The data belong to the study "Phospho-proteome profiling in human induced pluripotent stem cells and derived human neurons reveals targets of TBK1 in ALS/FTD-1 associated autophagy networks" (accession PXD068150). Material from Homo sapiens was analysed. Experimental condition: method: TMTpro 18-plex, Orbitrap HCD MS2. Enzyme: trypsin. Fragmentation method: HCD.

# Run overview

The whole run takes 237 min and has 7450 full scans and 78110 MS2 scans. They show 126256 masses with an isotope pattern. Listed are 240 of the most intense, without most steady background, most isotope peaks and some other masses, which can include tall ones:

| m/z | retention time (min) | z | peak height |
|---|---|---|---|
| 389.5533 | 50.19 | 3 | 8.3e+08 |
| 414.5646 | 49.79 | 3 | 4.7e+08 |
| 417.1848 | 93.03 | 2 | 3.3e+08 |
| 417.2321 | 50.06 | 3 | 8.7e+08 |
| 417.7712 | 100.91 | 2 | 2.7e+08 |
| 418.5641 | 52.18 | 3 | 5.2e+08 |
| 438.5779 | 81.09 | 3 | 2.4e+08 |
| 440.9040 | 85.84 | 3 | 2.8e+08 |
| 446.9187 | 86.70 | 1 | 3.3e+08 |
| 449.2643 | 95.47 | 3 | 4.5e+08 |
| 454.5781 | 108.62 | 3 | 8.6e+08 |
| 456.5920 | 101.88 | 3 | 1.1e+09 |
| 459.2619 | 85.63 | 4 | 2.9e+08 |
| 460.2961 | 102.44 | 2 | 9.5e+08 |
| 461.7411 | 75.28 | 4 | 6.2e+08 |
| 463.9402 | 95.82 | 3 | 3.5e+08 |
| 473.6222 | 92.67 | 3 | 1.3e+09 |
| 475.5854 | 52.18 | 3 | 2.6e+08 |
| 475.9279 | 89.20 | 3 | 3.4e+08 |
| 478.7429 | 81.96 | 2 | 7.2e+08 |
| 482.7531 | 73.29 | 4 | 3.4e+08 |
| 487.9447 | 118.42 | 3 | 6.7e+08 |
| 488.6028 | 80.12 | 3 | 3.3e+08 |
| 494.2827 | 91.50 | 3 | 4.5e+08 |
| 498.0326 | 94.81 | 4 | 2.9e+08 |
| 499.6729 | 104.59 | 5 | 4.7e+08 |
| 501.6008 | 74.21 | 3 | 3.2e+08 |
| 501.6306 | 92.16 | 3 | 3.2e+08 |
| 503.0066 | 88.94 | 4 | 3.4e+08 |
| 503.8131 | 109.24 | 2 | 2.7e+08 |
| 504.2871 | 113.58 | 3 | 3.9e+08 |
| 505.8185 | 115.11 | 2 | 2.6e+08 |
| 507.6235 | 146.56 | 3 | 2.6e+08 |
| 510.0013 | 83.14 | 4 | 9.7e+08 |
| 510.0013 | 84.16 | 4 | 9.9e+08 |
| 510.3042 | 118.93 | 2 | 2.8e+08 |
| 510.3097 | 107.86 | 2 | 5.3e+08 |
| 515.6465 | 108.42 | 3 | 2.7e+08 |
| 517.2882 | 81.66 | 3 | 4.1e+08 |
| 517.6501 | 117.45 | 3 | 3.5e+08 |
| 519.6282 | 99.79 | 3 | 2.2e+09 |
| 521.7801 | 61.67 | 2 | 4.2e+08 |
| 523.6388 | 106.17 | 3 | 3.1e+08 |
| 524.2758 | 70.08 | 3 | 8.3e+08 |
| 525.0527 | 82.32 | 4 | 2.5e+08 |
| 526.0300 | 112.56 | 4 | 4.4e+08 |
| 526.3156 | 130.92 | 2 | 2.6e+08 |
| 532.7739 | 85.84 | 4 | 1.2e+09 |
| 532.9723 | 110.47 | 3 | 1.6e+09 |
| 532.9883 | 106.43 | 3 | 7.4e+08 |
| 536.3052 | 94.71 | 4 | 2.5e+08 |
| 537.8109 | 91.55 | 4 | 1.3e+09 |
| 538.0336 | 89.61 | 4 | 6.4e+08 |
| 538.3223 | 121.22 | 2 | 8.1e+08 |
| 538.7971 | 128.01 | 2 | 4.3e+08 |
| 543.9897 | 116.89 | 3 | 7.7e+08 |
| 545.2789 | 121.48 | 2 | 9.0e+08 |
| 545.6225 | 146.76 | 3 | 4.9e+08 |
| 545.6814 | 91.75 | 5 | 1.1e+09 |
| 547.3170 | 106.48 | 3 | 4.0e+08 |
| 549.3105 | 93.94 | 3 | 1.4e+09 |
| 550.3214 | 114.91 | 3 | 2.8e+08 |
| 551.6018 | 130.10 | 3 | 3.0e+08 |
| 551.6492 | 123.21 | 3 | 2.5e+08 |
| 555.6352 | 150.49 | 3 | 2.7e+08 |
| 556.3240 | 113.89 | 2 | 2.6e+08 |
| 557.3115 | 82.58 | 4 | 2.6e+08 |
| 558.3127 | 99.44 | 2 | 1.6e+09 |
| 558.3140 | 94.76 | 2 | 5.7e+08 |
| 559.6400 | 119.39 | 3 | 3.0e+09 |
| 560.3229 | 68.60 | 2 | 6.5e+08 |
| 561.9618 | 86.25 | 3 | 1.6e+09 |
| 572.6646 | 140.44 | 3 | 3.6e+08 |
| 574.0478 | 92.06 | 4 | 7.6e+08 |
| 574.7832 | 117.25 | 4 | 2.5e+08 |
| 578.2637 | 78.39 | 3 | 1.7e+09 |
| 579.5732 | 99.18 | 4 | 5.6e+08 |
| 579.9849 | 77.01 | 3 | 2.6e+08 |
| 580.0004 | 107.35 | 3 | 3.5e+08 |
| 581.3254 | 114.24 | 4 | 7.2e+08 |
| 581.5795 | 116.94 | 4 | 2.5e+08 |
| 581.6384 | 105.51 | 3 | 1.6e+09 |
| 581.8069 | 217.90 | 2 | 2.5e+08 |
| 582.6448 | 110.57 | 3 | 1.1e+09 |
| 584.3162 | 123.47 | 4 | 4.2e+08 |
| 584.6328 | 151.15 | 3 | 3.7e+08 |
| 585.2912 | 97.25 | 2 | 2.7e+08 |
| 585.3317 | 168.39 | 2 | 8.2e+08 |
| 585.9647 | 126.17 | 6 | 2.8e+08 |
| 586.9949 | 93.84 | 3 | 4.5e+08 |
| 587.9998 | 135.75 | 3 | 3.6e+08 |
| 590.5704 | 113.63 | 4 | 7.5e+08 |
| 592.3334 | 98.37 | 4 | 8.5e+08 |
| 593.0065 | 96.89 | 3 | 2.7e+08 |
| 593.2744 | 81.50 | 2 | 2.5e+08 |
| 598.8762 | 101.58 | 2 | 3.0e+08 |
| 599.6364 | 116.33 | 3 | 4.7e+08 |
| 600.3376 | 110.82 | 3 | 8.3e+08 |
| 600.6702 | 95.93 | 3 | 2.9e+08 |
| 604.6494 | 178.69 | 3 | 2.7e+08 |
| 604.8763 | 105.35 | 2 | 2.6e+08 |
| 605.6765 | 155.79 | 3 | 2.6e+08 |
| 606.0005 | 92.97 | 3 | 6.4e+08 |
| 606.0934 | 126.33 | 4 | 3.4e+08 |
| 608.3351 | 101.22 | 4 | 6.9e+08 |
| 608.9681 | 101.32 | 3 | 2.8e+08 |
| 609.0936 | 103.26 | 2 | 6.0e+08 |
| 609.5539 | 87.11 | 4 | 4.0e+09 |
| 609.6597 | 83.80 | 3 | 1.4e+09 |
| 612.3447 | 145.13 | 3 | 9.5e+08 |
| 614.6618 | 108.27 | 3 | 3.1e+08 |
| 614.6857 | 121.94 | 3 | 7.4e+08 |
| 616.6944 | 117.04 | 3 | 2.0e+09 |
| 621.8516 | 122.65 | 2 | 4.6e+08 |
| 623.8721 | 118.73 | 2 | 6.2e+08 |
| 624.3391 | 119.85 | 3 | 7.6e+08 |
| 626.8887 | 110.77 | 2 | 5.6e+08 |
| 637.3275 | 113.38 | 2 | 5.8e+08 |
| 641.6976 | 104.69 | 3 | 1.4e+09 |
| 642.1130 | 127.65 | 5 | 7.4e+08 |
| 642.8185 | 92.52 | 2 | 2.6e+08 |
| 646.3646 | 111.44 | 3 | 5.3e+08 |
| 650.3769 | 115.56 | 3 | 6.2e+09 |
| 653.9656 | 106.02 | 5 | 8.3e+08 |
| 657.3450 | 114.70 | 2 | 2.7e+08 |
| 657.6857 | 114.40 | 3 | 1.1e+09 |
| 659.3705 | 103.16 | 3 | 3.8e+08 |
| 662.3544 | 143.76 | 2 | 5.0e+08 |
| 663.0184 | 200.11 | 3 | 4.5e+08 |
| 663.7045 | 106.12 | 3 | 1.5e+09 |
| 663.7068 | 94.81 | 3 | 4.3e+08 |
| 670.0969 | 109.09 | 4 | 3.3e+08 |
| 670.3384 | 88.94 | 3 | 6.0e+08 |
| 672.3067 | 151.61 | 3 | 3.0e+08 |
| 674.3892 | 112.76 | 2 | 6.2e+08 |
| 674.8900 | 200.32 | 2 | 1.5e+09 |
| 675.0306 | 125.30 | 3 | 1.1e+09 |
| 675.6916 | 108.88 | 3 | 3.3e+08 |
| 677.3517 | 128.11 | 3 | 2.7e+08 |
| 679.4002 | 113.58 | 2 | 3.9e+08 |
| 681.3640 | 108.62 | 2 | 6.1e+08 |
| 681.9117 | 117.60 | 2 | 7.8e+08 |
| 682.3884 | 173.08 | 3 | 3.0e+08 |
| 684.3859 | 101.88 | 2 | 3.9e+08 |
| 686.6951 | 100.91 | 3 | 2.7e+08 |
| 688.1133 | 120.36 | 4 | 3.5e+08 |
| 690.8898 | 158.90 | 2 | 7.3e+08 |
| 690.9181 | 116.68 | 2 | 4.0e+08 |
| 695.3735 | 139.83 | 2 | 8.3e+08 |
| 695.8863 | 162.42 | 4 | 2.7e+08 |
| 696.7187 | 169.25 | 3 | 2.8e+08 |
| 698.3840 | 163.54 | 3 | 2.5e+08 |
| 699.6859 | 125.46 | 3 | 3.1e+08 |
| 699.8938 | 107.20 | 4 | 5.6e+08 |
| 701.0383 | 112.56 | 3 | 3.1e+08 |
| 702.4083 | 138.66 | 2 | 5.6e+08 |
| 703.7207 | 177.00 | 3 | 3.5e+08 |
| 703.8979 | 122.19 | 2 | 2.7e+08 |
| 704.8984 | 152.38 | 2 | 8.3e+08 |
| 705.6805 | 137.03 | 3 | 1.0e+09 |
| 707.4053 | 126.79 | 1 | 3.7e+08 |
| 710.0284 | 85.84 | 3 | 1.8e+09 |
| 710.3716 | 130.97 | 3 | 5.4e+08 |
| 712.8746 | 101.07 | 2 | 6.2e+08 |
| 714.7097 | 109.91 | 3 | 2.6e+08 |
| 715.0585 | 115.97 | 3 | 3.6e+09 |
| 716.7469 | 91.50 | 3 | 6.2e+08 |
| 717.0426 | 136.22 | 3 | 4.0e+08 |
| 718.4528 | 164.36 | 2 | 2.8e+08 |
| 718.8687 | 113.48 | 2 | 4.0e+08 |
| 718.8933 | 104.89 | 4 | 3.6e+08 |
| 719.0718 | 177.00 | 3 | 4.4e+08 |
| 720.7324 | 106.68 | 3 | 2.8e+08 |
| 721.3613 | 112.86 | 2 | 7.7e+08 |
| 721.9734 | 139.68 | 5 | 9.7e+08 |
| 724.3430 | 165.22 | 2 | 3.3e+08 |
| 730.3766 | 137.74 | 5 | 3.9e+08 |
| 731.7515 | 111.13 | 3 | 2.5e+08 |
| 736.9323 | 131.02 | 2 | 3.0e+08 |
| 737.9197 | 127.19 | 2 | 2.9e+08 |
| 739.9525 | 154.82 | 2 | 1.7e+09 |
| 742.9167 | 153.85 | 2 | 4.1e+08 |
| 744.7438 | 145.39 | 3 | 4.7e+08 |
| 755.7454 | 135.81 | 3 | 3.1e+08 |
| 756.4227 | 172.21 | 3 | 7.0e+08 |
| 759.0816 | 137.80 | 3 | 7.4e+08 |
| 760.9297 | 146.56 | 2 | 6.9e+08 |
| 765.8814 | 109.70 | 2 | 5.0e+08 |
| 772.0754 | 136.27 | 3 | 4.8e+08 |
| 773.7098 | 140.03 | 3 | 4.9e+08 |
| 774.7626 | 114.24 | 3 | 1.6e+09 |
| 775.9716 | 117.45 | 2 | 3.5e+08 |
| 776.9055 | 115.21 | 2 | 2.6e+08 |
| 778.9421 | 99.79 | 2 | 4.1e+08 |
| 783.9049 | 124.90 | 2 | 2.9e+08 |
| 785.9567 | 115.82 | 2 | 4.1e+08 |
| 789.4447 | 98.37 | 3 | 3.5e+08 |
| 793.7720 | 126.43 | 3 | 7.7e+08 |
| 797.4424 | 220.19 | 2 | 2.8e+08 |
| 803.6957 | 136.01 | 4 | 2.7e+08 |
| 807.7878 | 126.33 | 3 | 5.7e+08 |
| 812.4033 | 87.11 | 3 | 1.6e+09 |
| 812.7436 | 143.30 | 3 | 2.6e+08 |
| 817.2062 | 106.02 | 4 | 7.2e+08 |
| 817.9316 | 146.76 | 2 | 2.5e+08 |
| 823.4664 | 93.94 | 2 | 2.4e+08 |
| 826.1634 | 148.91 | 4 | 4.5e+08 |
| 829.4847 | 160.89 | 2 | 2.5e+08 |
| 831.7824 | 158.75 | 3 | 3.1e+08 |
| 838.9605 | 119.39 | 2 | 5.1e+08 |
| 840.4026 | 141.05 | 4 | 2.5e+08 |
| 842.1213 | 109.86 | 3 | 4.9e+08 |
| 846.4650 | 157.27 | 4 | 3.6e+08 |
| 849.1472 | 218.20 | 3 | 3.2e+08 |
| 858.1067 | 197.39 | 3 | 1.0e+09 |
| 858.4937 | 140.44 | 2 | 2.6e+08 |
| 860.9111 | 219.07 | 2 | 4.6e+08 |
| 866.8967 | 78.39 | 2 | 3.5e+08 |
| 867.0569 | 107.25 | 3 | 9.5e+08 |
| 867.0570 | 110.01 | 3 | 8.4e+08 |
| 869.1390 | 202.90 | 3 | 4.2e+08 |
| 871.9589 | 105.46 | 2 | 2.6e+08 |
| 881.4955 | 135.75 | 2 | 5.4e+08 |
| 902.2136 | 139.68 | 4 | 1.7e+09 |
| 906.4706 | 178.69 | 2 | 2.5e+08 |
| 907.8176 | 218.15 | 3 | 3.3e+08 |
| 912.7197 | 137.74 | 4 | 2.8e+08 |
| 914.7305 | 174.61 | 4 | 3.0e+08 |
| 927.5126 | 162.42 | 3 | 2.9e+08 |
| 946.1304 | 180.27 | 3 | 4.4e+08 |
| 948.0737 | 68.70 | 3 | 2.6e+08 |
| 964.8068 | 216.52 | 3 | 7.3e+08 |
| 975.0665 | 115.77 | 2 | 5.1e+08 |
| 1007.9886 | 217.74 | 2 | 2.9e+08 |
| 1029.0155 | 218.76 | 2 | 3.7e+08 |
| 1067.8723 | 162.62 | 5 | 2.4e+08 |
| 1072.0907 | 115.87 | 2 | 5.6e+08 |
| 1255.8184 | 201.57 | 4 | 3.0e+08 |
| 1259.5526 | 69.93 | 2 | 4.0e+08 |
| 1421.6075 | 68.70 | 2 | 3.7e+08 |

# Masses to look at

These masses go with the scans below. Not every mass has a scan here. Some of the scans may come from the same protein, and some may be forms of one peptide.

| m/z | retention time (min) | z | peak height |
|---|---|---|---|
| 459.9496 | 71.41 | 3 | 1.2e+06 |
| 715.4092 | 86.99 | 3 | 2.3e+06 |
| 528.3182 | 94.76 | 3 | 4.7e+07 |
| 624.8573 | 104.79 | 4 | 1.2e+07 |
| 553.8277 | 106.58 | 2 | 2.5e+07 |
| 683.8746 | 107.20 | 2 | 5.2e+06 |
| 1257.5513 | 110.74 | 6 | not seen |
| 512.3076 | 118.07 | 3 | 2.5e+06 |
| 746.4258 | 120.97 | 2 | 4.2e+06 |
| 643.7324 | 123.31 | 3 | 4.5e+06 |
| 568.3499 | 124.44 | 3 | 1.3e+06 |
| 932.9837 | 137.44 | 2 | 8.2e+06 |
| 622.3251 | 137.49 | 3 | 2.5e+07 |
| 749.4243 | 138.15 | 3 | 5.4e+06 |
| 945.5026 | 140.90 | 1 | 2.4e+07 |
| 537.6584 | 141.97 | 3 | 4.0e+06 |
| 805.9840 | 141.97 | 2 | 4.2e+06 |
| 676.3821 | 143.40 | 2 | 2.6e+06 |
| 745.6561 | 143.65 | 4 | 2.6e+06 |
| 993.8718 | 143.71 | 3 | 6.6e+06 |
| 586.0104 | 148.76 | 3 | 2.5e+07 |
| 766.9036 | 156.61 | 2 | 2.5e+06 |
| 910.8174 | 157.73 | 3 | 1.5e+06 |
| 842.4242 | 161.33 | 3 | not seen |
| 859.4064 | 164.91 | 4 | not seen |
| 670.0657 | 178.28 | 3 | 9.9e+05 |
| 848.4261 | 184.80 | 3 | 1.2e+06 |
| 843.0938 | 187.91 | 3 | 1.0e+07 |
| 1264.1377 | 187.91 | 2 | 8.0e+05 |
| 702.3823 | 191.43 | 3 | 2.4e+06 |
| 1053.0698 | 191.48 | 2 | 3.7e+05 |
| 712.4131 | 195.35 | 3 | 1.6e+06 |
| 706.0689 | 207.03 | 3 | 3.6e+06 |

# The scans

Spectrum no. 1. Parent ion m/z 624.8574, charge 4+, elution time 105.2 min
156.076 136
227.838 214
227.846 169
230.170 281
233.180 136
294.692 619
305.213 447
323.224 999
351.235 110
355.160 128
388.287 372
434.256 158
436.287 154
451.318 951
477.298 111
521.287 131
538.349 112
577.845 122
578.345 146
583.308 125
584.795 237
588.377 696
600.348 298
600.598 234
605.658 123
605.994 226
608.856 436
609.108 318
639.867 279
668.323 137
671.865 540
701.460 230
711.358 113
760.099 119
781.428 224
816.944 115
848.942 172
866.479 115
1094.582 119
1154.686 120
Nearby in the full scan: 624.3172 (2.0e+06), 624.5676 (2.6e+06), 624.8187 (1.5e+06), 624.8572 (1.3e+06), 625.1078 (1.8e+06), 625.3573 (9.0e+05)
Matched peaks: y1 +K(tmtpro) = 451.318, y2 +H = 588.377, y2(2+) = 294.692, y3 +L = 701.460, y3(2+) = 351.235, y5(2+) +AV = 436.287, y8 +PAN(deam) = 1154.686, y8(2+) = 577.845, b1 +(tmtpro)-E = 434.256, b2 +S = 521.287, b3 +M(ox) = 668.323, b7(2+) = 671.865, b11(2+) = 848.942, precursor-64(4+) = 608.856, internal-PAN(deam)A = 355.160, tag ion = 305.213, y8(2+) isotope = 578.345, precursor-64(4+) isotope = 609.108
Leading candidate: (tmtpro)-ESM(ox)AGNK(tmtpro)PAN(deam)AVLHK(tmtpro)
Confidence in the match: 0.95

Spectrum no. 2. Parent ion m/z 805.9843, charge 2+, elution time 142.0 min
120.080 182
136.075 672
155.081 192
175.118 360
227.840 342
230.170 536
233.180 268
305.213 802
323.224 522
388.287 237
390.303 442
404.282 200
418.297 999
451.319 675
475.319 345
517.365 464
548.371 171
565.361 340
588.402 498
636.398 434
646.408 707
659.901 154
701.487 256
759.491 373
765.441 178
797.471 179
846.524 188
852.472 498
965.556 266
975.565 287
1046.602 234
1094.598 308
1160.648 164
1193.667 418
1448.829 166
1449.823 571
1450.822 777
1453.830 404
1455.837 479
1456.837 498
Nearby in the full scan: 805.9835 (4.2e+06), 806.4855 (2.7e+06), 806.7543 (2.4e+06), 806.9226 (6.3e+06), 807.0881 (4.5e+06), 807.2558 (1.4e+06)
Matched peaks: y1 +K(tmtpro) = 451.319, y2 +N = 565.361, y3 +A = 636.398, y4 +E = 765.441, y5 +S = 852.472, y6 +L = 965.556, y7 +E = 1094.598, y8 +V = 1193.667, b1 +(tmtpro)-I = 418.297, b2 +V = 517.365, b3 +E = 646.408, b4 +L = 759.491, b5 +S = 846.524, b6 +E = 975.565, b7 +A = 1046.602, b8 +N = 1160.648, a1 = 390.303, precursor-17(2+) = 797.471, tag ion = 305.213
Leading candidate: (tmtpro)-IVELSEANK(tmtpro)
Confidence in the match: 0.99

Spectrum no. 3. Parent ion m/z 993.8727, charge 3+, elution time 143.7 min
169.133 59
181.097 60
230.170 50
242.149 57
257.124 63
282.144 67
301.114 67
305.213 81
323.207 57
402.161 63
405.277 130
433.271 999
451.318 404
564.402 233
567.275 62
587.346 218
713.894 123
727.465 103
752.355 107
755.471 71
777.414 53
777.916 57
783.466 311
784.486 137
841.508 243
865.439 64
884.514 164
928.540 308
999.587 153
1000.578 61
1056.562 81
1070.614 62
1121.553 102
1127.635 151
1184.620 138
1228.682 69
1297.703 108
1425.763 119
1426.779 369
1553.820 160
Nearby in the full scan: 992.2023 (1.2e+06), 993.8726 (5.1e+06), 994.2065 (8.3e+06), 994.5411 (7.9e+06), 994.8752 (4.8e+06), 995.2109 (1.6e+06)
Matched peaks: y1 +K(tmtpro) = 451.318, y2 +I = 564.402, y3 +Y = 727.465, y4 +G = 784.486, y5 +G = 841.508, y6 +S = 928.540, y8 +AA = 1070.614, y9 +G = 1127.635, y10 +T = 1228.682, y12 +PT = 1426.779, y12(2+) = 713.894, b1 +(tmtpro)-Q = 433.271, b3 +PG = 587.346, b5 +PV = 783.466, b6 +T = 884.514, b8 +N(deam)G = 1056.562, b9 +Q = 1184.620, b10 +L = 1297.703, b11 +Q = 1425.763, b12 +Q = 1553.820, a1 = 405.277, a5 = 755.471, internal-QL = 242.149, internal-QQ = 257.124, internal-N(deam)GQ = 301.114, internal-TN(deam)GQ = 402.161, internal-PGPVTN(deam) = 567.275, tag ion = 305.213
Leading candidate: (tmtpro)-QPGPVTN(deam)GQLQQPTTGAASGGYIK(tmtpro)
Confidence in the match: 0.95

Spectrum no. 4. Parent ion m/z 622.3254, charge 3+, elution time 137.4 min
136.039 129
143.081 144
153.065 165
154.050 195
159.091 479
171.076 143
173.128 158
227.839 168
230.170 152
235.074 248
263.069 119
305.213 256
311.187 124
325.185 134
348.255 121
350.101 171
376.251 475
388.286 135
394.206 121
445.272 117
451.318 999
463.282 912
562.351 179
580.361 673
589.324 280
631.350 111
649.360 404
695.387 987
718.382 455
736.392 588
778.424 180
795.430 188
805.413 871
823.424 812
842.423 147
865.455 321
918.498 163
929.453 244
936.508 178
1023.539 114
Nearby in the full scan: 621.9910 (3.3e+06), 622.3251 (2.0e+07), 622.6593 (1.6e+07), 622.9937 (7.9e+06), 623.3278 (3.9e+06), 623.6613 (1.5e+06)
Matched peaks: y1 +K(tmtpro) = 451.318, y2 +E = 580.361, y3 +D = 695.387, y4 +M(ox) = 842.423, y5 +S = 929.453, b1 +(tmtpro)-A = 376.251, b2 +S = 463.282, b3 +W = 649.360, b4 +S = 736.392, b5 +S = 823.424, b6 +L = 936.508, b7 +S = 1023.539, y2-18 = 562.351, y4-64 = 778.424, y5-64 = 865.455, b2-18 = 445.272, b3-18 = 631.350, b4-18 = 718.382, b5-18 = 805.413, b6-18 = 918.498, a1 = 348.255, a5 = 795.430, internal-SM(ox) = 235.074, internal-M(ox)D = 263.069, internal-SM(ox)D = 350.101, imm. W = 159.091, tag ion = 305.213
Leading candidate: (tmtpro)-ASWSSLSM(ox)DEK(tmtpro)
Confidence in the match: 0.99

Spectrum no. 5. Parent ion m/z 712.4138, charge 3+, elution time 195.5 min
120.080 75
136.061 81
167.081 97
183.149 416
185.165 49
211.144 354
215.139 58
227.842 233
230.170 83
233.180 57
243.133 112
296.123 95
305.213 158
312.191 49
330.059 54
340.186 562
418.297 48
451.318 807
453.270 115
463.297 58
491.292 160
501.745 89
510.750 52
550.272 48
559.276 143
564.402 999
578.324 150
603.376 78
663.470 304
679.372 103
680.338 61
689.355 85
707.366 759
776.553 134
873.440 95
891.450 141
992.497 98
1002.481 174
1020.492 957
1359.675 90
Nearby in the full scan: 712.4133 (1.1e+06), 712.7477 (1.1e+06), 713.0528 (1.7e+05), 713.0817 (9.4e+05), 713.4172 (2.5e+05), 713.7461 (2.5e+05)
Matched peaks: y1 +K(tmtpro) = 451.318, y2 +I = 564.402, y3 +V = 663.470, y4 +L = 776.553, b1 +(tmtpro)-W = 491.292, b2 +S = 578.324, b3 +E = 707.366, b5 +PS = 891.450, b6 +E = 1020.492, b9 +PLE = 1359.675, b3-18 = 689.355, b5-18 = 873.440, b6-18 = 1002.481, a1 = 463.297, a3 = 679.372, a6 = 992.497, internal-PL-28 = 183.149, internal-PL = 211.144, internal-LE-28 = 215.139, internal-LE = 243.133, internal-EPL = 340.186, internal-PLEL = 453.270, tag ion = 305.213
Leading candidate: (tmtpro)-WSEPSEPLELVIK(tmtpro)
Confidence in the match: 0.99

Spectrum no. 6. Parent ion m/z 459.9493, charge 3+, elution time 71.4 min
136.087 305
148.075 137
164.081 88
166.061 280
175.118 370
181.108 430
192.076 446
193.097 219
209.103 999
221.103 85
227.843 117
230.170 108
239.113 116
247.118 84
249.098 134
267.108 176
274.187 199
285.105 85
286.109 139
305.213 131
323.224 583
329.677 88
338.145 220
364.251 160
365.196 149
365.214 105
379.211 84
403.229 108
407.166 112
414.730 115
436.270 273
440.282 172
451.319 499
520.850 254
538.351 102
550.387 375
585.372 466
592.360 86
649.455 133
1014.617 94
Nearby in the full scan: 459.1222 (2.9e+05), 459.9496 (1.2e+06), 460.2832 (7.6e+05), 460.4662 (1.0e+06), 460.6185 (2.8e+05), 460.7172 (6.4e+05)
Matched peaks: y1 +K(tmtpro) = 451.319, y2 +V = 550.387, y3 +V = 649.455, b4(2+) = 365.196, b5(2+) +V = 414.730, tag ion = 305.213
Leading candidate: (tmtpro)-AHESVVK(tmtpro)
Confidence in the match: 0.40

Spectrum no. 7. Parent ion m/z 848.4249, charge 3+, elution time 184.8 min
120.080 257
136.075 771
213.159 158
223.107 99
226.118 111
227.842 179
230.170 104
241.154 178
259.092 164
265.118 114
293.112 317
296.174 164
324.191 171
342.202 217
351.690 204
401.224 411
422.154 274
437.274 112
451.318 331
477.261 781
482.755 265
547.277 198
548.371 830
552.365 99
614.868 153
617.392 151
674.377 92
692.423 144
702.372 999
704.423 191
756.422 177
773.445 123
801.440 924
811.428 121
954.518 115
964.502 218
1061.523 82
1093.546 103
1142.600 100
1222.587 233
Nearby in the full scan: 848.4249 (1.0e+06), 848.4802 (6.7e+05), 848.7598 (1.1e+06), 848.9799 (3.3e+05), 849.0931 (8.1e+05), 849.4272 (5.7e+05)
Matched peaks: none
Leading candidate: not identified

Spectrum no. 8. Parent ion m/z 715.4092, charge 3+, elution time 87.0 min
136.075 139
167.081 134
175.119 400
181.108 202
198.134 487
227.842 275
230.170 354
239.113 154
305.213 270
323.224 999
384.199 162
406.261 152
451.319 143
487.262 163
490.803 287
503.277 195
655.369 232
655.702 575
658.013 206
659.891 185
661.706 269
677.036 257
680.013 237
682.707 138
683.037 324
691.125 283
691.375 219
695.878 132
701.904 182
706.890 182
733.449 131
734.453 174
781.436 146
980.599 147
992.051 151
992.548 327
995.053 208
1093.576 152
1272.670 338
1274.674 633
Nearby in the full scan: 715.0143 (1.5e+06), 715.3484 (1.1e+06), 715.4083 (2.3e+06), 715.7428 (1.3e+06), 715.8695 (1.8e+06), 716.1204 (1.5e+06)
Matched peaks: y1 +K(tmtpro) = 451.319, y4 +SEN = 781.436, y7 +PSQ = 1093.576, b3 +(tmtpro)-K(tmtpro)QD = 980.599, b3(2+) = 490.803, tag ion = 305.213
Leading candidate: (tmtpro)-K(tmtpro)QDAPSQSENK(tmtpro)
Confidence in the match: 0.90

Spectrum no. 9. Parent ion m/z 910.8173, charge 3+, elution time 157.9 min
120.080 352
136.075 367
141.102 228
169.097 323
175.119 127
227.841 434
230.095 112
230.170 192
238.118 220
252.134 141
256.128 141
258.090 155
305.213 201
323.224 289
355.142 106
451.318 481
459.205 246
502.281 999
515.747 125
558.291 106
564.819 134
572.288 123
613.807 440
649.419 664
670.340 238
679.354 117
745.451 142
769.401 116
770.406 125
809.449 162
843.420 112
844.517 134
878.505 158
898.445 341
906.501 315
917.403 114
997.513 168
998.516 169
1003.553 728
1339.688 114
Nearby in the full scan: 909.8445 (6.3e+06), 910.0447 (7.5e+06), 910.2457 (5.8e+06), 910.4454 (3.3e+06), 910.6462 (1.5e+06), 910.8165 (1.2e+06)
Matched peaks: y1 +K(tmtpro) = 451.318, y3 +PT = 649.419, y4 +C(cam) = 809.449, y5 +P = 906.501, y6 +P = 1003.553, y6(2+) = 502.281, b5 = 917.403, b5(2+) = 459.205, b6(2+) +L = 515.747, b7(2+) +I = 572.288, b9(2+) +TL = 679.354, b8-18(2+) = 613.807, b9-18 = 1339.688, internal-PA-28 = 141.102, internal-PA = 169.097, internal-PC(cam)-28 = 230.095, internal-PC(cam) = 258.090, internal-PPC(cam) = 355.142, tag ion = 305.213
Leading candidate: (tmtpro)-RSS(ph)SDLITLPATTPPC(cam)PTK(tmtpro)
Confidence in the match: 0.35
Alternative assignments: (tmtpro)-RS(ph)SSDLITLPATTPPC(cam)PTK(tmtpro), 0.35; (tmtpro)-RSSS(ph)DLITLPATTPPC(cam)PTK(tmtpro), 0.30

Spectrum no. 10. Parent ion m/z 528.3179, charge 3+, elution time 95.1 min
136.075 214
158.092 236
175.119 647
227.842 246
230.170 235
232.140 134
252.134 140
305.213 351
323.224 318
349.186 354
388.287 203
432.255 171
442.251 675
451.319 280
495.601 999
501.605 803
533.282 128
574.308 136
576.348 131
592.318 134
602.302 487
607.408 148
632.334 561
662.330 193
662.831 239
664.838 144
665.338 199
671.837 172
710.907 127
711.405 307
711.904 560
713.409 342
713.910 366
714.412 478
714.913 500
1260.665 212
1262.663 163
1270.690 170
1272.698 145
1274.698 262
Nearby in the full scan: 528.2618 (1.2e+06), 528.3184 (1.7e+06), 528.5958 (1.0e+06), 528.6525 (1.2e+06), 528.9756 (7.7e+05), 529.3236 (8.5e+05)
Matched peaks: y1 +R = 175.119, y2 +G = 232.140, y4 +TV = 432.255, y6 +AE = 632.334, b5(2+) = 576.348, y1-17 = 158.092, tag ion = 305.213
Leading candidate: (tmtpro)-K(tmtpro)VDAETVGR
Confidence in the match: 0.99

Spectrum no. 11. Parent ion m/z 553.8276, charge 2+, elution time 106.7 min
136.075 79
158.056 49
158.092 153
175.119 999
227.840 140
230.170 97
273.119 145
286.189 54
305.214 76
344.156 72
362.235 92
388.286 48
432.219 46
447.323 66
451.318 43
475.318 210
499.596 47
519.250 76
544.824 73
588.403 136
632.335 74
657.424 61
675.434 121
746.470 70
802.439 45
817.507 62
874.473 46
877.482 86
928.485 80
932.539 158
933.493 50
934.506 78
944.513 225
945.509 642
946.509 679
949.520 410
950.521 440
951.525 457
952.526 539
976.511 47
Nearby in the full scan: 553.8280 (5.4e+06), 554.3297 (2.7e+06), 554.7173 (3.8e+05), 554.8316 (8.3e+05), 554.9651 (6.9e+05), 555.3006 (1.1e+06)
Matched peaks: y1 +R = 175.119, y4 +AAD = 432.219, y5 +S = 519.250, y6 +I = 632.335, b1 +(tmtpro)-G = 362.235, b2 +I = 475.318, b3 +I = 588.403, b4 +S = 675.434, b5 +A = 746.470, b6 +A = 817.507, b7 +D = 932.539, y1-17 = 158.092, y2-17 = 273.119, y3-17 = 344.156, b4-18 = 657.424, a2 = 447.323, precursor-18(2+) = 544.824, tag ion = 305.214
Leading candidate: (tmtpro)-GIISAADR
Confidence in the match: 0.99

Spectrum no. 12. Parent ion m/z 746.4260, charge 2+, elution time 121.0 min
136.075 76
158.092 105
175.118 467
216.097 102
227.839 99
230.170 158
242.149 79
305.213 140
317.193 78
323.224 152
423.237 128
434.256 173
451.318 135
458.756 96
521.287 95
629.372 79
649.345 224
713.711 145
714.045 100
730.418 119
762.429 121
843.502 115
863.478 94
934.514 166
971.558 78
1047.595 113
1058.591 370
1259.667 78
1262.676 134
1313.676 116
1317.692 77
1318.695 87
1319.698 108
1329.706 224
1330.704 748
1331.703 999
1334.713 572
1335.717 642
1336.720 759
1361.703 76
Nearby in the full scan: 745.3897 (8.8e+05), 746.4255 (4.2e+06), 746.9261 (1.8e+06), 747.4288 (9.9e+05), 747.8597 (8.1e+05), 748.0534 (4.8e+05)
Matched peaks: y1 +R = 175.118, y3 +AA = 317.193, y6 +ALQ = 629.372, y7 +T = 730.418, y8 +L = 843.502, y9 +Q = 971.558, y10 +S = 1058.591, b1 +(tmtpro)-E = 434.256, b2 +S = 521.287, b3 +Q = 649.345, b4 +L = 762.429, b5 +T = 863.478, b6 +A = 934.514, b7 +L = 1047.595, y1-17 = 158.092, tag ion = 305.213
Leading candidate: (tmtpro)-ESQLTALQAAR
Confidence in the match: 0.99

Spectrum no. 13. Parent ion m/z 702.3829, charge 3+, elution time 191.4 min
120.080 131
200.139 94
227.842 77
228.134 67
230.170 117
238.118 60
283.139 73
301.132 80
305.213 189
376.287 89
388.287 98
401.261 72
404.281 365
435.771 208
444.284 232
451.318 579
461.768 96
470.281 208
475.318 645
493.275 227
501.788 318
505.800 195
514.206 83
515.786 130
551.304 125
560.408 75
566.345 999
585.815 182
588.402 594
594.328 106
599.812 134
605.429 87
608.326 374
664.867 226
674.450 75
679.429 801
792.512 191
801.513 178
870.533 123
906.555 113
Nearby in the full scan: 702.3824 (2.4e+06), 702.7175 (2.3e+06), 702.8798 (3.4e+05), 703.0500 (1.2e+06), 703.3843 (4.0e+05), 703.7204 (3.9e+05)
Matched peaks: y1 +K(tmtpro) = 451.318, y2 +D = 566.345, y3 +L = 679.429, y4 +L = 792.512, y5 +N = 906.555, b1 +(tmtpro)-V = 404.281, b2 +A = 475.318, b3 +L = 588.402, b5 +NV = 801.513, b6-98 = 870.533, a1 = 376.287, a3 = 560.408, internal-LN-28 = 200.139, internal-LN = 228.134, tag ion = 305.213
Leading candidate: (tmtpro)-VALNVS(ph)C(cam)ANLLDK(tmtpro)
Confidence in the match: 0.99

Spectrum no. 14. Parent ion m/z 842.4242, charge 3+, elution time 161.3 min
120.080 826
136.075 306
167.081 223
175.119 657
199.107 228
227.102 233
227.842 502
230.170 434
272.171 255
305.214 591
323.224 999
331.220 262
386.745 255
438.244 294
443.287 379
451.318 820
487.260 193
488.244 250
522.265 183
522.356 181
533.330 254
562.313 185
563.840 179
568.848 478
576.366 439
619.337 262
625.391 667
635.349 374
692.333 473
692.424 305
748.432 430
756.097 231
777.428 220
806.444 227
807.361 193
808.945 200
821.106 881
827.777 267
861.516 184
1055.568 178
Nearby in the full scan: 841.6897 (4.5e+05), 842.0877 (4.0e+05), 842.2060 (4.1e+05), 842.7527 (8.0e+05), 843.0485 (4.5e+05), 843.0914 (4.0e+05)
Matched peaks: y1 +R = 175.119, b2 +(tmtpro)-GC(cam) = 522.265, b3 +L = 635.349, b4 +L = 748.432, b5 +I = 861.516, imm. Y = 136.075, tag ion = 305.214
Leading candidate: (tmtpro)-GC(cam)LLIAEM(ox)SSTGSLATGDYTR picked at isotope +2
Confidence in the match: 0.60

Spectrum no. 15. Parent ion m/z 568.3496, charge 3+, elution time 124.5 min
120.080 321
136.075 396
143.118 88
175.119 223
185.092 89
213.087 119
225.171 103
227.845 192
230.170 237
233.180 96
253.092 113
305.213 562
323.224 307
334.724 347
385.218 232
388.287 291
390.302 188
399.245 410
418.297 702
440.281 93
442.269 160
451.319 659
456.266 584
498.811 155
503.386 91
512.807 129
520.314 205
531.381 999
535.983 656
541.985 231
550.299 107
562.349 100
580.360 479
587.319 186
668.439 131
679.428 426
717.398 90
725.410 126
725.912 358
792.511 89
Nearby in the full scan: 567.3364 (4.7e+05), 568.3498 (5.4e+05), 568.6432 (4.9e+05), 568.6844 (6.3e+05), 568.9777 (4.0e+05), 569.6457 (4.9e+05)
Matched peaks: y1 +K(tmtpro) = 451.319, y2 +E = 580.360, y3 +V = 679.428, y4 +I = 792.511, b1 +(tmtpro)-I = 418.297, b2 +I = 531.381, b3 +H = 668.439, b3(2+) = 334.724, b4(2+) +E = 399.245, b5(2+) +N = 456.266, b6(2+) +I = 512.807, y2-18 = 562.349, a1 = 390.302, a2 = 503.386, tag ion = 305.213
Leading candidate: (tmtpro)-IIHENIVEK(tmtpro)
Confidence in the match: 0.99

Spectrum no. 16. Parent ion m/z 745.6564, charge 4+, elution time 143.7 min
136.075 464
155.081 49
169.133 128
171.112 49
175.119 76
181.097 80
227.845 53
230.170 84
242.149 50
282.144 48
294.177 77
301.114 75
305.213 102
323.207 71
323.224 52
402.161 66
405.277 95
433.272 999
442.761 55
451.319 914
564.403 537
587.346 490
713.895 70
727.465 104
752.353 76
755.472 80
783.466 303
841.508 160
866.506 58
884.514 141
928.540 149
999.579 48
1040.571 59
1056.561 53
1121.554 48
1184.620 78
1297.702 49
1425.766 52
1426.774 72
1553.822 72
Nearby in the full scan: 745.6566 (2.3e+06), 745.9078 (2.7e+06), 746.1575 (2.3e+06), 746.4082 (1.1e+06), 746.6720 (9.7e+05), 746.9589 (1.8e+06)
Same neutral mass as scan 3, at another charge and at about the same time. The peaks in common include scan 3's b12, y1, y2, y3, y5, y6, y12 and y12(2+).
Matched peaks: y1 +K(tmtpro) = 451.319, y2 +I = 564.403, y3 +Y = 727.465, y5 +GG = 841.508, y6 +S = 928.540, y7 +A = 999.579, y12 = 1426.774, y12(2+) = 713.895, b1 +(tmtpro)-Q = 433.272, b3 +PG = 587.346, b5 +PV = 783.466, b6 +T = 884.514, b8 +N(deam)G = 1056.561, b9 +Q = 1184.620, b10 +L = 1297.702, b11 +Q = 1425.766, b12 +Q = 1553.822, b6-18 = 866.506, a1 = 405.277, a5 = 755.472, internal-PG = 155.081, internal-QL = 242.149, internal-N(deam)GQ = 301.114, internal-TN(deam)GQ = 402.161, imm. Y = 136.075, tag ion = 305.213
Leading candidate: (tmtpro)-QPGPVTN(deam)GQLQQPTTGAASGGYIK(tmtpro)
Confidence in the match: 0.95

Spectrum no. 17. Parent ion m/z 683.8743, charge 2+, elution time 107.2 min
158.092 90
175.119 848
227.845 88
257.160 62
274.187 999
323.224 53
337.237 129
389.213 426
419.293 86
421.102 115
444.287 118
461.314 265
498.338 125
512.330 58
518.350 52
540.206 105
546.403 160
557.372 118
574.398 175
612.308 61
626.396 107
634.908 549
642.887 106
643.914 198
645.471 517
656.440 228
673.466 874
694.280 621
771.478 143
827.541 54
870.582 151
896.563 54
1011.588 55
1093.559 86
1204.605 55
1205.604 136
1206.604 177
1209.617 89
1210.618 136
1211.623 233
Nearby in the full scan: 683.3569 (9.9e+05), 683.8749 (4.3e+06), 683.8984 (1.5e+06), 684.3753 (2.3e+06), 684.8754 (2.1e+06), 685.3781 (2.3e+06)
Matched peaks: y1 +R = 175.119, y2 +V = 274.187, y3 +D = 389.213, y4 +C(triox) = 540.206, y6 +PG = 694.280, b1 +(tmtpro)-R = 461.314, b2 +L = 574.398, b3 +V = 673.466, b5 +PG = 827.541, b7 +C(triox)D = 1093.559, y1-17 = 158.092, y2-17 = 257.160, b2-17 = 557.372, b3-17 = 656.440, a2 = 546.403, a3 = 645.471, internal-PGC(triox)D = 421.102
Leading candidate: (tmtpro)-RLVPGC(triox)DVR
Confidence in the match: 0.90

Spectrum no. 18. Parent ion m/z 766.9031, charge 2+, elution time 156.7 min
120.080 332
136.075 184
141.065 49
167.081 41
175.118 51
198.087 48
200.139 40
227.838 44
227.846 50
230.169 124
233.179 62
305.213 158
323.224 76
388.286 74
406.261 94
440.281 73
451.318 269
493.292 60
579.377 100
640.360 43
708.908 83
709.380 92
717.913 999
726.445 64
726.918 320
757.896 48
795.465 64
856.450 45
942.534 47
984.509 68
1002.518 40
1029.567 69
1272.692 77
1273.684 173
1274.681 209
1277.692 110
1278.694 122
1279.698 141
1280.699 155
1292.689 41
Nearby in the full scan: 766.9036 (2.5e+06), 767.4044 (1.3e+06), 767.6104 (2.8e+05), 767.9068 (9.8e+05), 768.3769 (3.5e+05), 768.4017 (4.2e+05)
Matched peaks: y1 +K(tmtpro) = 451.318, y2 +Q = 579.377, y3 +F = 726.445, b1 +(tmtpro)-T = 406.261, b2 +S = 493.292, b3 +F = 640.360, y4-98 = 795.465, y5-98 = 942.534, y6-98 = 1029.567, b4-98 = 709.380, b5-98 = 856.450, b6-98 = 984.509, precursor-98(2+) = 717.913, precursor-18(2+) = 757.896, imm. F = 120.080, tag ion = 305.213
Leading candidate: (tmtpro)-TSFS(ph)FQK(tmtpro)
Confidence in the match: 0.98

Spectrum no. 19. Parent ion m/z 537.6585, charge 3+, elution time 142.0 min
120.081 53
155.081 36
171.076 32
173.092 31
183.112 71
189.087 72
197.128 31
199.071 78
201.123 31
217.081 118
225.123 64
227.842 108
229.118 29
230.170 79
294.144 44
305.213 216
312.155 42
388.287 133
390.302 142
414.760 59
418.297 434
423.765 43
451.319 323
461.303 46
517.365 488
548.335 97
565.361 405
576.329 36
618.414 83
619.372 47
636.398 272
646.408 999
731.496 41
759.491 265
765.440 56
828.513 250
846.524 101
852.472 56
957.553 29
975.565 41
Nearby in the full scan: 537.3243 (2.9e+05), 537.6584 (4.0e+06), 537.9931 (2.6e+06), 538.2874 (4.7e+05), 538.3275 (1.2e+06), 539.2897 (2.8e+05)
Same neutral mass as scan 2, in a different charge state and at about the same time. Recurring here: that scan's b4, b5, b6, y1, y2, y3, y4 and y5.
Matched peaks: y1 +K(tmtpro) = 451.319, y2 +N = 565.361, y3 +A = 636.398, y4 +E = 765.440, y5 +S = 852.472, b1 +(tmtpro)-I = 418.297, b2 +V = 517.365, b3 +E = 646.408, b4 +L = 759.491, b5 +S = 846.524, b6 +E = 975.565, y2-17 = 548.335, y3-17 = 619.372, b5-18 = 828.513, b6-18 = 957.553, a1 = 390.302, a3 = 618.414, a4 = 731.496, internal-LS-18 = 183.112, internal-SE-28 = 189.087, internal-SE-18 = 199.071, internal-LS = 201.123, internal-SE = 217.081, internal-VE = 229.118, tag ion = 305.213
Leading candidate: (tmtpro)-IVELSEANK(tmtpro)
Confidence in the match: 0.99

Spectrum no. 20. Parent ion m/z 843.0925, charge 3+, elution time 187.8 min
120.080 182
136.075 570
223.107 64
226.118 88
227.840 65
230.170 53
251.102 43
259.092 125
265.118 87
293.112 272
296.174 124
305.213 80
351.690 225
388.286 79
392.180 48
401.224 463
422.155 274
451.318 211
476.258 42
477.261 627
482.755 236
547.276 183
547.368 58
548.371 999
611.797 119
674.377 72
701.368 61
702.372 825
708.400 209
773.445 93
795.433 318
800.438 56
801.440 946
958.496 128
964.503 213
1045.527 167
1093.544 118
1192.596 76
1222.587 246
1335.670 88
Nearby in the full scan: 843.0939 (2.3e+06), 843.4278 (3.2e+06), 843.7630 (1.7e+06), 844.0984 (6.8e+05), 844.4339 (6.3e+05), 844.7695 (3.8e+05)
Matched peaks: y1 +K(tmtpro) = 451.318, y2 +P = 548.371, y3 +C(cam) = 708.400, y4 +S = 795.433, y5 +Y = 958.496, y6 +S = 1045.527, y7 +F = 1192.596, b2 +(tmtpro)-GD = 477.261, b4 +PQ = 702.372, b5 +V = 801.440, b6 +Y = 964.503, b7 +E = 1093.544, b8 +E = 1222.587, b9 +L = 1335.670, a4 = 674.377, a5 = 773.445, internal-SY-28 = 223.107, internal-PQ = 226.118, internal-SY = 251.102, internal-EE = 259.092, internal-YE-28 = 265.118, internal-YE = 293.112, internal-VYE = 392.180, internal-YEE = 422.155, imm. F = 120.080, imm. Y = 136.075, tag ion = 305.213
Leading candidate: (tmtpro)-GDPQVYEELFSYSC(cam)PK(tmtpro)
Confidence in the match: 0.99

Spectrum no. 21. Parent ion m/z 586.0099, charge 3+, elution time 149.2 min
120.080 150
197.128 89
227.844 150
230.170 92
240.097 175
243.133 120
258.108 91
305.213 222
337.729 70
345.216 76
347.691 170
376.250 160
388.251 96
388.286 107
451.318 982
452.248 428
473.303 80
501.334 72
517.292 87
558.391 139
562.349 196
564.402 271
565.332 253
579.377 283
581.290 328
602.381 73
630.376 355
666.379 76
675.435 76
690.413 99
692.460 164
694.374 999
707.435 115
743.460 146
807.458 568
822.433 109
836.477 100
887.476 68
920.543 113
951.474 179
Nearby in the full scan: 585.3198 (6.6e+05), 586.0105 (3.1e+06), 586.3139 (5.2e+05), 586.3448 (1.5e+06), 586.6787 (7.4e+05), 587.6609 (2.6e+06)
Matched peaks: y1 +K(tmtpro) = 451.318, y2 +Q = 579.377, y3 +Q = 707.435, y4 +E = 836.477, b1 +(tmtpro)-M(ox) = 452.248, b2 +L = 565.332, b3 +E = 694.374, b4 +I = 807.458, b5 +L = 920.543, y2-17 = 562.349, y3-17 = 690.413, b2-64 = 501.334, b3-64 = 630.376, b4-64 = 743.460, a3 = 666.379, internal-EQ-18 = 240.097, internal-LE = 243.133, internal-EQ = 258.108, tag ion = 305.213
Leading candidate: (tmtpro)-M(ox)LEILEQQK(tmtpro)
Confidence in the match: 0.99

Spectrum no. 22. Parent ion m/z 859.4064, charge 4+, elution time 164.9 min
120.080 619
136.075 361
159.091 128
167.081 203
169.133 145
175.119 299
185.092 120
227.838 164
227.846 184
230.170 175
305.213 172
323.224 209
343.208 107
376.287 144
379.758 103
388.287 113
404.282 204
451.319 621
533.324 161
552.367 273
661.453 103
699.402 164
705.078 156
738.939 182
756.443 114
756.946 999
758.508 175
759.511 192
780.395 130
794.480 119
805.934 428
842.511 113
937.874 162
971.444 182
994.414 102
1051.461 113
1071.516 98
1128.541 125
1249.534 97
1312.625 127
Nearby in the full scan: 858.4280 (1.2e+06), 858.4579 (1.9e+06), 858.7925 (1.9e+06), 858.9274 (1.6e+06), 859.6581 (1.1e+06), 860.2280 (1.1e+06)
Matched peaks: y1 +K(tmtpro) = 451.319, y2 +T = 552.367, y3 +M(ox) = 699.402, b1 +(tmtpro)-V = 404.282, b2 +E = 533.324, b5 +C(cam)YD = 971.444, b7 +YD = 1249.534, b13(2+) = 937.874, b14(2+) +L = 994.414, a1 = 376.287, imm. F = 120.080, imm. Y = 136.075, tag ion = 305.213
Leading candidate: (tmtpro)-VEC(cam)YDYDNDGSHDLIGTFQTTM(ox)TK(tmtpro)
Confidence in the match: 0.90

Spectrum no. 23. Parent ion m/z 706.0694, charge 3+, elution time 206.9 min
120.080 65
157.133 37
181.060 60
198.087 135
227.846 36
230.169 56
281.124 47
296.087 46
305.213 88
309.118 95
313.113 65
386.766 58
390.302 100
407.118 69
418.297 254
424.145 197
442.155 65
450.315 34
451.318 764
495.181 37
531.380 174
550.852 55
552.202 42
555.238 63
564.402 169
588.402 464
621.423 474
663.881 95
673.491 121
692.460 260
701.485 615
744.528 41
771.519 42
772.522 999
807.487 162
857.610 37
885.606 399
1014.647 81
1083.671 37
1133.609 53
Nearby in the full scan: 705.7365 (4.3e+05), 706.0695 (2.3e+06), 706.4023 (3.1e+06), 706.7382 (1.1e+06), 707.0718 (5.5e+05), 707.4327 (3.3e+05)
Matched peaks: y1 +K(tmtpro) = 451.318, y2 +I = 564.402, y3 +G = 621.423, y4 +A = 692.460, y5 +D = 807.487, b1 +(tmtpro)-I = 418.297, b2 +L = 531.380, b3 +G = 588.402, b4 +L = 701.485, b5 +A = 772.522, b6 +I = 885.606, b7 +E = 1014.647, y8-98 = 1133.609, b8-98 = 1083.671, a1 = 390.302, a4 = 673.491, a5 = 744.528, a6 = 857.610, tag ion = 305.213
Leading candidate: (tmtpro)-ILGLAIES(ph)QDAGIK(tmtpro)
Confidence in the match: 0.99

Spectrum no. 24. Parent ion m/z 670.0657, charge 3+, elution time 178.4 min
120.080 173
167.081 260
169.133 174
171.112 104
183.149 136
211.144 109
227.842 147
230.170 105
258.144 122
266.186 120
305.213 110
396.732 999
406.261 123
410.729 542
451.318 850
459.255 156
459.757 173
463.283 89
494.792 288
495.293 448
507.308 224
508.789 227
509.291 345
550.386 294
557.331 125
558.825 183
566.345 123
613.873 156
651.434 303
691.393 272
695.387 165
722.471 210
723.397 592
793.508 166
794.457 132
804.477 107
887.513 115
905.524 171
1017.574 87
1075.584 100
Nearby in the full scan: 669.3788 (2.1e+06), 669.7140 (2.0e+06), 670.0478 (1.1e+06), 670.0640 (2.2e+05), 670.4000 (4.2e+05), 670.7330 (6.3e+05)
Matched peaks: y1 +K(tmtpro) = 451.318, y2 +D = 566.345, y3 +E = 695.387, y4 +V = 794.457, b2 +(tmtpro)-SA = 463.283, b4 +ID = 691.393, b5 +L = 804.477, b6 +T = 905.524, y6-17(2+) = 495.293, b6-18 = 887.513, tag ion = 305.213
Leading candidate: (tmtpro)-SAIDLTPIVVEDK(tmtpro)
Confidence in the match: 0.99

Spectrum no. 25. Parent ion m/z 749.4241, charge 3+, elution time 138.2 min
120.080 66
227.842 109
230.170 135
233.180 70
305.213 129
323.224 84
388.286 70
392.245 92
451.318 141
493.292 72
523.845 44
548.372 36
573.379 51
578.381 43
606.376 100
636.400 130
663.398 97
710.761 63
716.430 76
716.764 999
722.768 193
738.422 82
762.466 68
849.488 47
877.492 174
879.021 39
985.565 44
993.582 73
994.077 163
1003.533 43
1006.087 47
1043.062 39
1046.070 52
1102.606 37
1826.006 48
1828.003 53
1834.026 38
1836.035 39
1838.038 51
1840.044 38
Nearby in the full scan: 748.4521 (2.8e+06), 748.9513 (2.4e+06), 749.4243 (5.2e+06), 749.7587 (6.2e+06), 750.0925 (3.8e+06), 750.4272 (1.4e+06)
Matched peaks: y1 +K(tmtpro) = 451.318, y3(2+) +YK(tmtpro) = 523.845, y4(2+) +V = 573.379, b1 +(tmtpro)-S = 392.245, b2 +T = 493.292, b3 +I = 606.376, b4 +G = 663.398, b5 +V = 762.466, b6 +D = 877.492, y6-98(2+) = 636.400, y11-98(2+) = 879.021, b8-98 = 1003.533, b9-98 = 1102.606, b11-98(2+) = 849.488, a3 = 578.381, precursor-98(3+) = 716.764, tag ion = 305.213
Leading candidate: (tmtpro)-STIGVDGS(ph)VYK(tmtpro)K(tmtpro)
Confidence in the match: 0.99

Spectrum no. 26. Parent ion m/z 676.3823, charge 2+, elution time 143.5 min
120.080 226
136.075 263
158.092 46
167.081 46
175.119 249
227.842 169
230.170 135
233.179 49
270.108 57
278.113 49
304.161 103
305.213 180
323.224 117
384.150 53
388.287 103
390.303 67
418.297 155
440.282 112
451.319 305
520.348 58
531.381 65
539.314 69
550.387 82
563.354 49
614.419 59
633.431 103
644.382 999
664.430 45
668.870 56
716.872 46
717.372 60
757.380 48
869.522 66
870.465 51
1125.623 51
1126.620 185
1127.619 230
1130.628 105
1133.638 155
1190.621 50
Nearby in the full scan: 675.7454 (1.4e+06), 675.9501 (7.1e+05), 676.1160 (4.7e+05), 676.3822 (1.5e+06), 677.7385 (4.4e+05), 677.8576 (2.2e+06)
Matched peaks: y1 +R = 175.119, y2 +E = 304.161, b1 +(tmtpro)-L = 418.297, b2 +L = 531.381, y1-17 = 158.092, y7-64 = 757.380, y8-64 = 870.465, b3-64 = 614.419, a1 = 390.303, precursor-64(2+) = 644.382, tag ion = 305.213
Leading candidate: (tmtpro)-LLM(ox)IAGEER
Confidence in the match: 0.65

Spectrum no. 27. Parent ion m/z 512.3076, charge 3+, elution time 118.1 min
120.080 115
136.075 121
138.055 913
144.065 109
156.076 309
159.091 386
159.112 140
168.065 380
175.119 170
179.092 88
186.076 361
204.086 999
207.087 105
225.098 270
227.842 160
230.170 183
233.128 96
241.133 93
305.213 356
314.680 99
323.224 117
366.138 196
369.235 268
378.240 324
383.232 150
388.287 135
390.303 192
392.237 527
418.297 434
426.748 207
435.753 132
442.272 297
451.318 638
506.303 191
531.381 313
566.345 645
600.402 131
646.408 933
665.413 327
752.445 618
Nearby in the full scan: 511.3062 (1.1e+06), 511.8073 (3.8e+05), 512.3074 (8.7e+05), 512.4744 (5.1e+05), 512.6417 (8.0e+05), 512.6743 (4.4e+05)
Matched peaks: y1 +K(tmtpro) = 451.318, y2 +D = 566.345, y3 +V = 665.413, y4 +S = 752.445, b1 +(tmtpro)-I = 418.297, b2 +L = 531.381, b3 +N(deam) = 646.408, b4(2+) +H = 392.237, b5(2+) +S = 435.753, b4-18(2+) = 383.232, b5-18(2+) = 426.748, a1 = 390.303, precursor-18(3+) = 506.303, internal-HS-18 = 207.087, internal-HS = 225.098, tag ion = 305.213
Leading candidate: (tmtpro)-ILN(deam)HSVDK(tmtpro)
Confidence in the match: 0.90
Alternative assignments: (tmtpro)-IIN(deam)HSVDK(tmtpro), 0.10

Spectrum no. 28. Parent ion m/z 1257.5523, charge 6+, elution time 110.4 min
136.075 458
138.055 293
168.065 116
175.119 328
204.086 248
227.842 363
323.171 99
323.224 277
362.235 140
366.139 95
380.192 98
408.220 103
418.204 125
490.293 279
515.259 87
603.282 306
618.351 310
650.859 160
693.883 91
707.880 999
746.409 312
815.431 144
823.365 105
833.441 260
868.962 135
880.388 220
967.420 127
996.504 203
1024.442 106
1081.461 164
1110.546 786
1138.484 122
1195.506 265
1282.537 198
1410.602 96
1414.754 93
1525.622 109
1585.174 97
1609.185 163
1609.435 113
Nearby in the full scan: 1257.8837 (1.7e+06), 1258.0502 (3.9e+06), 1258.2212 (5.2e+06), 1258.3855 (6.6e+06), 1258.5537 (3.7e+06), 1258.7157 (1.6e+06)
Matched peaks: none
Leading candidate: unassigned

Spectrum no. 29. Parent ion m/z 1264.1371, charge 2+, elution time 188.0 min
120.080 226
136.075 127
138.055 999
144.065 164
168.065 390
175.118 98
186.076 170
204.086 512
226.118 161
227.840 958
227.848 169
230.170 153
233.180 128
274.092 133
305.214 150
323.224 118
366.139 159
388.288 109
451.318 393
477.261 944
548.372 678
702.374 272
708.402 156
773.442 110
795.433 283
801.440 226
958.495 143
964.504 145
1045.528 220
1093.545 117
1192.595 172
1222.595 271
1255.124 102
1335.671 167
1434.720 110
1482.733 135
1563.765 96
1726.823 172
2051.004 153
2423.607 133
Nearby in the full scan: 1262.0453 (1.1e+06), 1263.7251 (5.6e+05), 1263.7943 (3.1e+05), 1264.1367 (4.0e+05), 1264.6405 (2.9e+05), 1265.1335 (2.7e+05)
Same neutral mass as scan 20, at another charge and at about the same time. The peaks in common include that scan's b9, y1, y2, y3, y4, y5, y6 and y7.
Matched peaks: y1 +K(tmtpro) = 451.318, y2 +P = 548.372, y3 +C(cam) = 708.402, y4 +S = 795.433, y5 +Y = 958.495, y6 +S = 1045.528, y7 +F = 1192.595, y9 +EL = 1434.720, y10 +E = 1563.765, y11 +Y = 1726.823, y14 +PQV = 2051.004, b2 +(tmtpro)-GD = 477.261, b4 +PQ = 702.374, b5 +V = 801.440, b6 +Y = 964.504, b7 +E = 1093.545, b8 +E = 1222.595, b9 +L = 1335.671, b10 +F = 1482.733, a5 = 773.442, precursor-18(2+) = 1255.124, internal-PQ = 226.118, imm. F = 120.080, imm. Y = 136.075, tag ion = 305.214
Leading candidate: (tmtpro)-GDPQVYEELFSYSC(cam)PK(tmtpro)
Confidence in the match: 0.99

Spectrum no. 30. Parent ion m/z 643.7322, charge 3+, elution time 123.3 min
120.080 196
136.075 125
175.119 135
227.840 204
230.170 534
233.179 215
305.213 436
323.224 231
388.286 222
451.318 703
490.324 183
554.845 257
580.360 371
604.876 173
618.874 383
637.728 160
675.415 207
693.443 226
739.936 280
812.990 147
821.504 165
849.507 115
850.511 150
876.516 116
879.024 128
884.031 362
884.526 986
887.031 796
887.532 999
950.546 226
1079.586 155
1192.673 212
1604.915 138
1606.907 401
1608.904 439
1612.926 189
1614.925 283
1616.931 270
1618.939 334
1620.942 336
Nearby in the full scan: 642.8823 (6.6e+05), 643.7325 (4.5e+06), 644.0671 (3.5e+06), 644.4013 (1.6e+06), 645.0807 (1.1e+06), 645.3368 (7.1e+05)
Matched peaks: y1 +K(tmtpro) = 451.318, y2 +E = 580.360, y3 +L = 693.443, y4 +Q = 821.504, y5 +E = 950.546, y6 +E = 1079.586, y7 +L = 1192.673, b3(2+) +(tmtpro)-K(tmtpro)LE = 490.324, b4(2+) +E = 554.845, b5(2+) +Q = 618.874, b6(2+) +L = 675.415, b7(2+) +E = 739.936, precursor-18(3+) = 637.728, tag ion = 305.213
Leading candidate: (tmtpro)-K(tmtpro)LEEQLEK(tmtpro)
Confidence in the match: 0.99

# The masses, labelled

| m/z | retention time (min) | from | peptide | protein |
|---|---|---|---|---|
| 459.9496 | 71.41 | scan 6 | (tmtpro)-AHESVVK(tmtpro) (only a guess) | COX4I1, if the peptide is right |
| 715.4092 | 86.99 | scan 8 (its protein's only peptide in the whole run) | (tmtpro)-K(tmtpro)QDAPSQSENK(tmtpro) | NCAPH (rests on one peptide) |
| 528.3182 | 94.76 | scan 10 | (tmtpro)-K(tmtpro)VDAETVGR | UMPS |
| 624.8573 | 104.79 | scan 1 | (tmtpro)-ESM(ox)AGNK(tmtpro)PAN(deam)AVLHK(tmtpro) | CHD4 |
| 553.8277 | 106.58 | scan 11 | (tmtpro)-GIISAADR | UMPS |
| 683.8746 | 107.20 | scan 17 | (tmtpro)-RLVPGC(triox)DVR | HK2 |
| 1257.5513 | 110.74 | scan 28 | no label | - |
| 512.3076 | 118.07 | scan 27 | (tmtpro)-ILN(deam)HSVDK(tmtpro) | CHD4 (or a close relative) |
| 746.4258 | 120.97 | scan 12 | (tmtpro)-ESQLTALQAAR | CIT |
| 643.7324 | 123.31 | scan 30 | (tmtpro)-K(tmtpro)LEEQLEK(tmtpro) | CIT |
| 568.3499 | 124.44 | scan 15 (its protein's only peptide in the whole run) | (tmtpro)-IIHENIVEK(tmtpro) | CENPN (rests on one peptide) |
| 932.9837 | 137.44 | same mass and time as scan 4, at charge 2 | (tmtpro)-ASWSSLSM(ox)DEK(tmtpro) | COX4I1 |
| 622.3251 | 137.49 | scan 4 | (tmtpro)-ASWSSLSM(ox)DEK(tmtpro) | COX4I1 |
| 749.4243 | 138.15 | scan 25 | (tmtpro)-STIGVDGS(ph)VYK(tmtpro)K(tmtpro) | HK2 |
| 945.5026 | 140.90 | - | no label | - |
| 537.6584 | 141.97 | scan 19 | (tmtpro)-IVELSEANK(tmtpro) | CIT |
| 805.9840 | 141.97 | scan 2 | (tmtpro)-IVELSEANK(tmtpro) | CIT |
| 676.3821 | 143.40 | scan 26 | (tmtpro)-LLM(ox)IAGEER (uncertain) | CIT, if the peptide is right |
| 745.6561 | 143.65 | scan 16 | (tmtpro)-QPGPVTN(deam)GQLQQPTTGAASGGYIK(tmtpro) | SNAP23 |
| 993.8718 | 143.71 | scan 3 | (tmtpro)-QPGPVTN(deam)GQLQQPTTGAASGGYIK(tmtpro) | SNAP23 |
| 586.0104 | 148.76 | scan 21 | (tmtpro)-M(ox)LEILEQQK(tmtpro) | UMPS |
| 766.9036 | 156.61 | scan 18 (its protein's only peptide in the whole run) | (tmtpro)-TSFS(ph)FQK(tmtpro) | MAPKAP1 (rests on one peptide) |
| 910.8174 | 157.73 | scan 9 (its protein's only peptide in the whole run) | (tmtpro)-RSS(ph)SDLITLPATTPPC(cam)PTK(tmtpro) (site uncertain) | SH3PXD2A (rests on one peptide) |
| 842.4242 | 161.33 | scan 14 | (tmtpro)-GC(cam)LLIAEM(ox)SSTGSLATGDYTR picked at isotope +2 (uncertain) | UMPS, if the peptide is right |
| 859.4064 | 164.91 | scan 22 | (tmtpro)-VEC(cam)YDYDNDGSHDLIGTFQTTM(ox)TK(tmtpro) | CPNE3 |
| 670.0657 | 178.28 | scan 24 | (tmtpro)-SAIDLTPIVVEDK(tmtpro) | CHD4 |
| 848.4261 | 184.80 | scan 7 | no label | - |
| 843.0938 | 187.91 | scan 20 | (tmtpro)-GDPQVYEELFSYSC(cam)PK(tmtpro) | EIF3L |
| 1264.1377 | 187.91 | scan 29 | (tmtpro)-GDPQVYEELFSYSC(cam)PK(tmtpro) | EIF3L |
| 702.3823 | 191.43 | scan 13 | (tmtpro)-VALNVS(ph)C(cam)ANLLDK(tmtpro) | CPNE3 |
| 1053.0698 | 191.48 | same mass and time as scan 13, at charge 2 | (tmtpro)-VALNVS(ph)C(cam)ANLLDK(tmtpro) | CPNE3 |
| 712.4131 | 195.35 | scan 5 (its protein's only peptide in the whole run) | (tmtpro)-WSEPSEPLELVIK(tmtpro) | IGSF1 (rests on one peptide) |
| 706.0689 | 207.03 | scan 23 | (tmtpro)-ILGLAIES(ph)QDAGIK(tmtpro) | SNAP23 |

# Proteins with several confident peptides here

- Scans 1, 24 and 27: 3 peptides of Chromodomain-helicase-DNA-binding protein 4 (CHD4, Q14839). These scans cover residues 627-634, 1648-1660 and 1838-1852 of its 1912 residues. 1 of the peptides could also come from a close relative.
- Scans 2, 12, 19 and 30: 3 peptides of Citron Rho-interacting kinase (CIT, O14578). These scans cover residues 781-789, 832-839 and 887-897 of its 2027 residues. Scan 26 may belong here too.
- Scans 3, 16 and 23: 2 peptides of Synaptosomal-associated protein 23 (SNAP23, O00161). These scans cover residues 27-40 and 118-141 of its 211 residues.
- Scans 10, 11 and 21: 3 peptides of Uridine 5'-monophosphate synthase (UMPS, P11172). These scans cover residues 179-196 and 452-459 of its 480 residues. Scan 14 may belong here too.
- Scans 13 and 22: 2 peptides of Copine-3 (CPNE3, O75131). These scans cover residues 9-21 and 212-235 of its 537 residues.
- Scans 17 and 25: 2 peptides of Hexokinase-2 (HK2, P52789). These scans cover residues 408-419 and 433-441 of its 917 residues.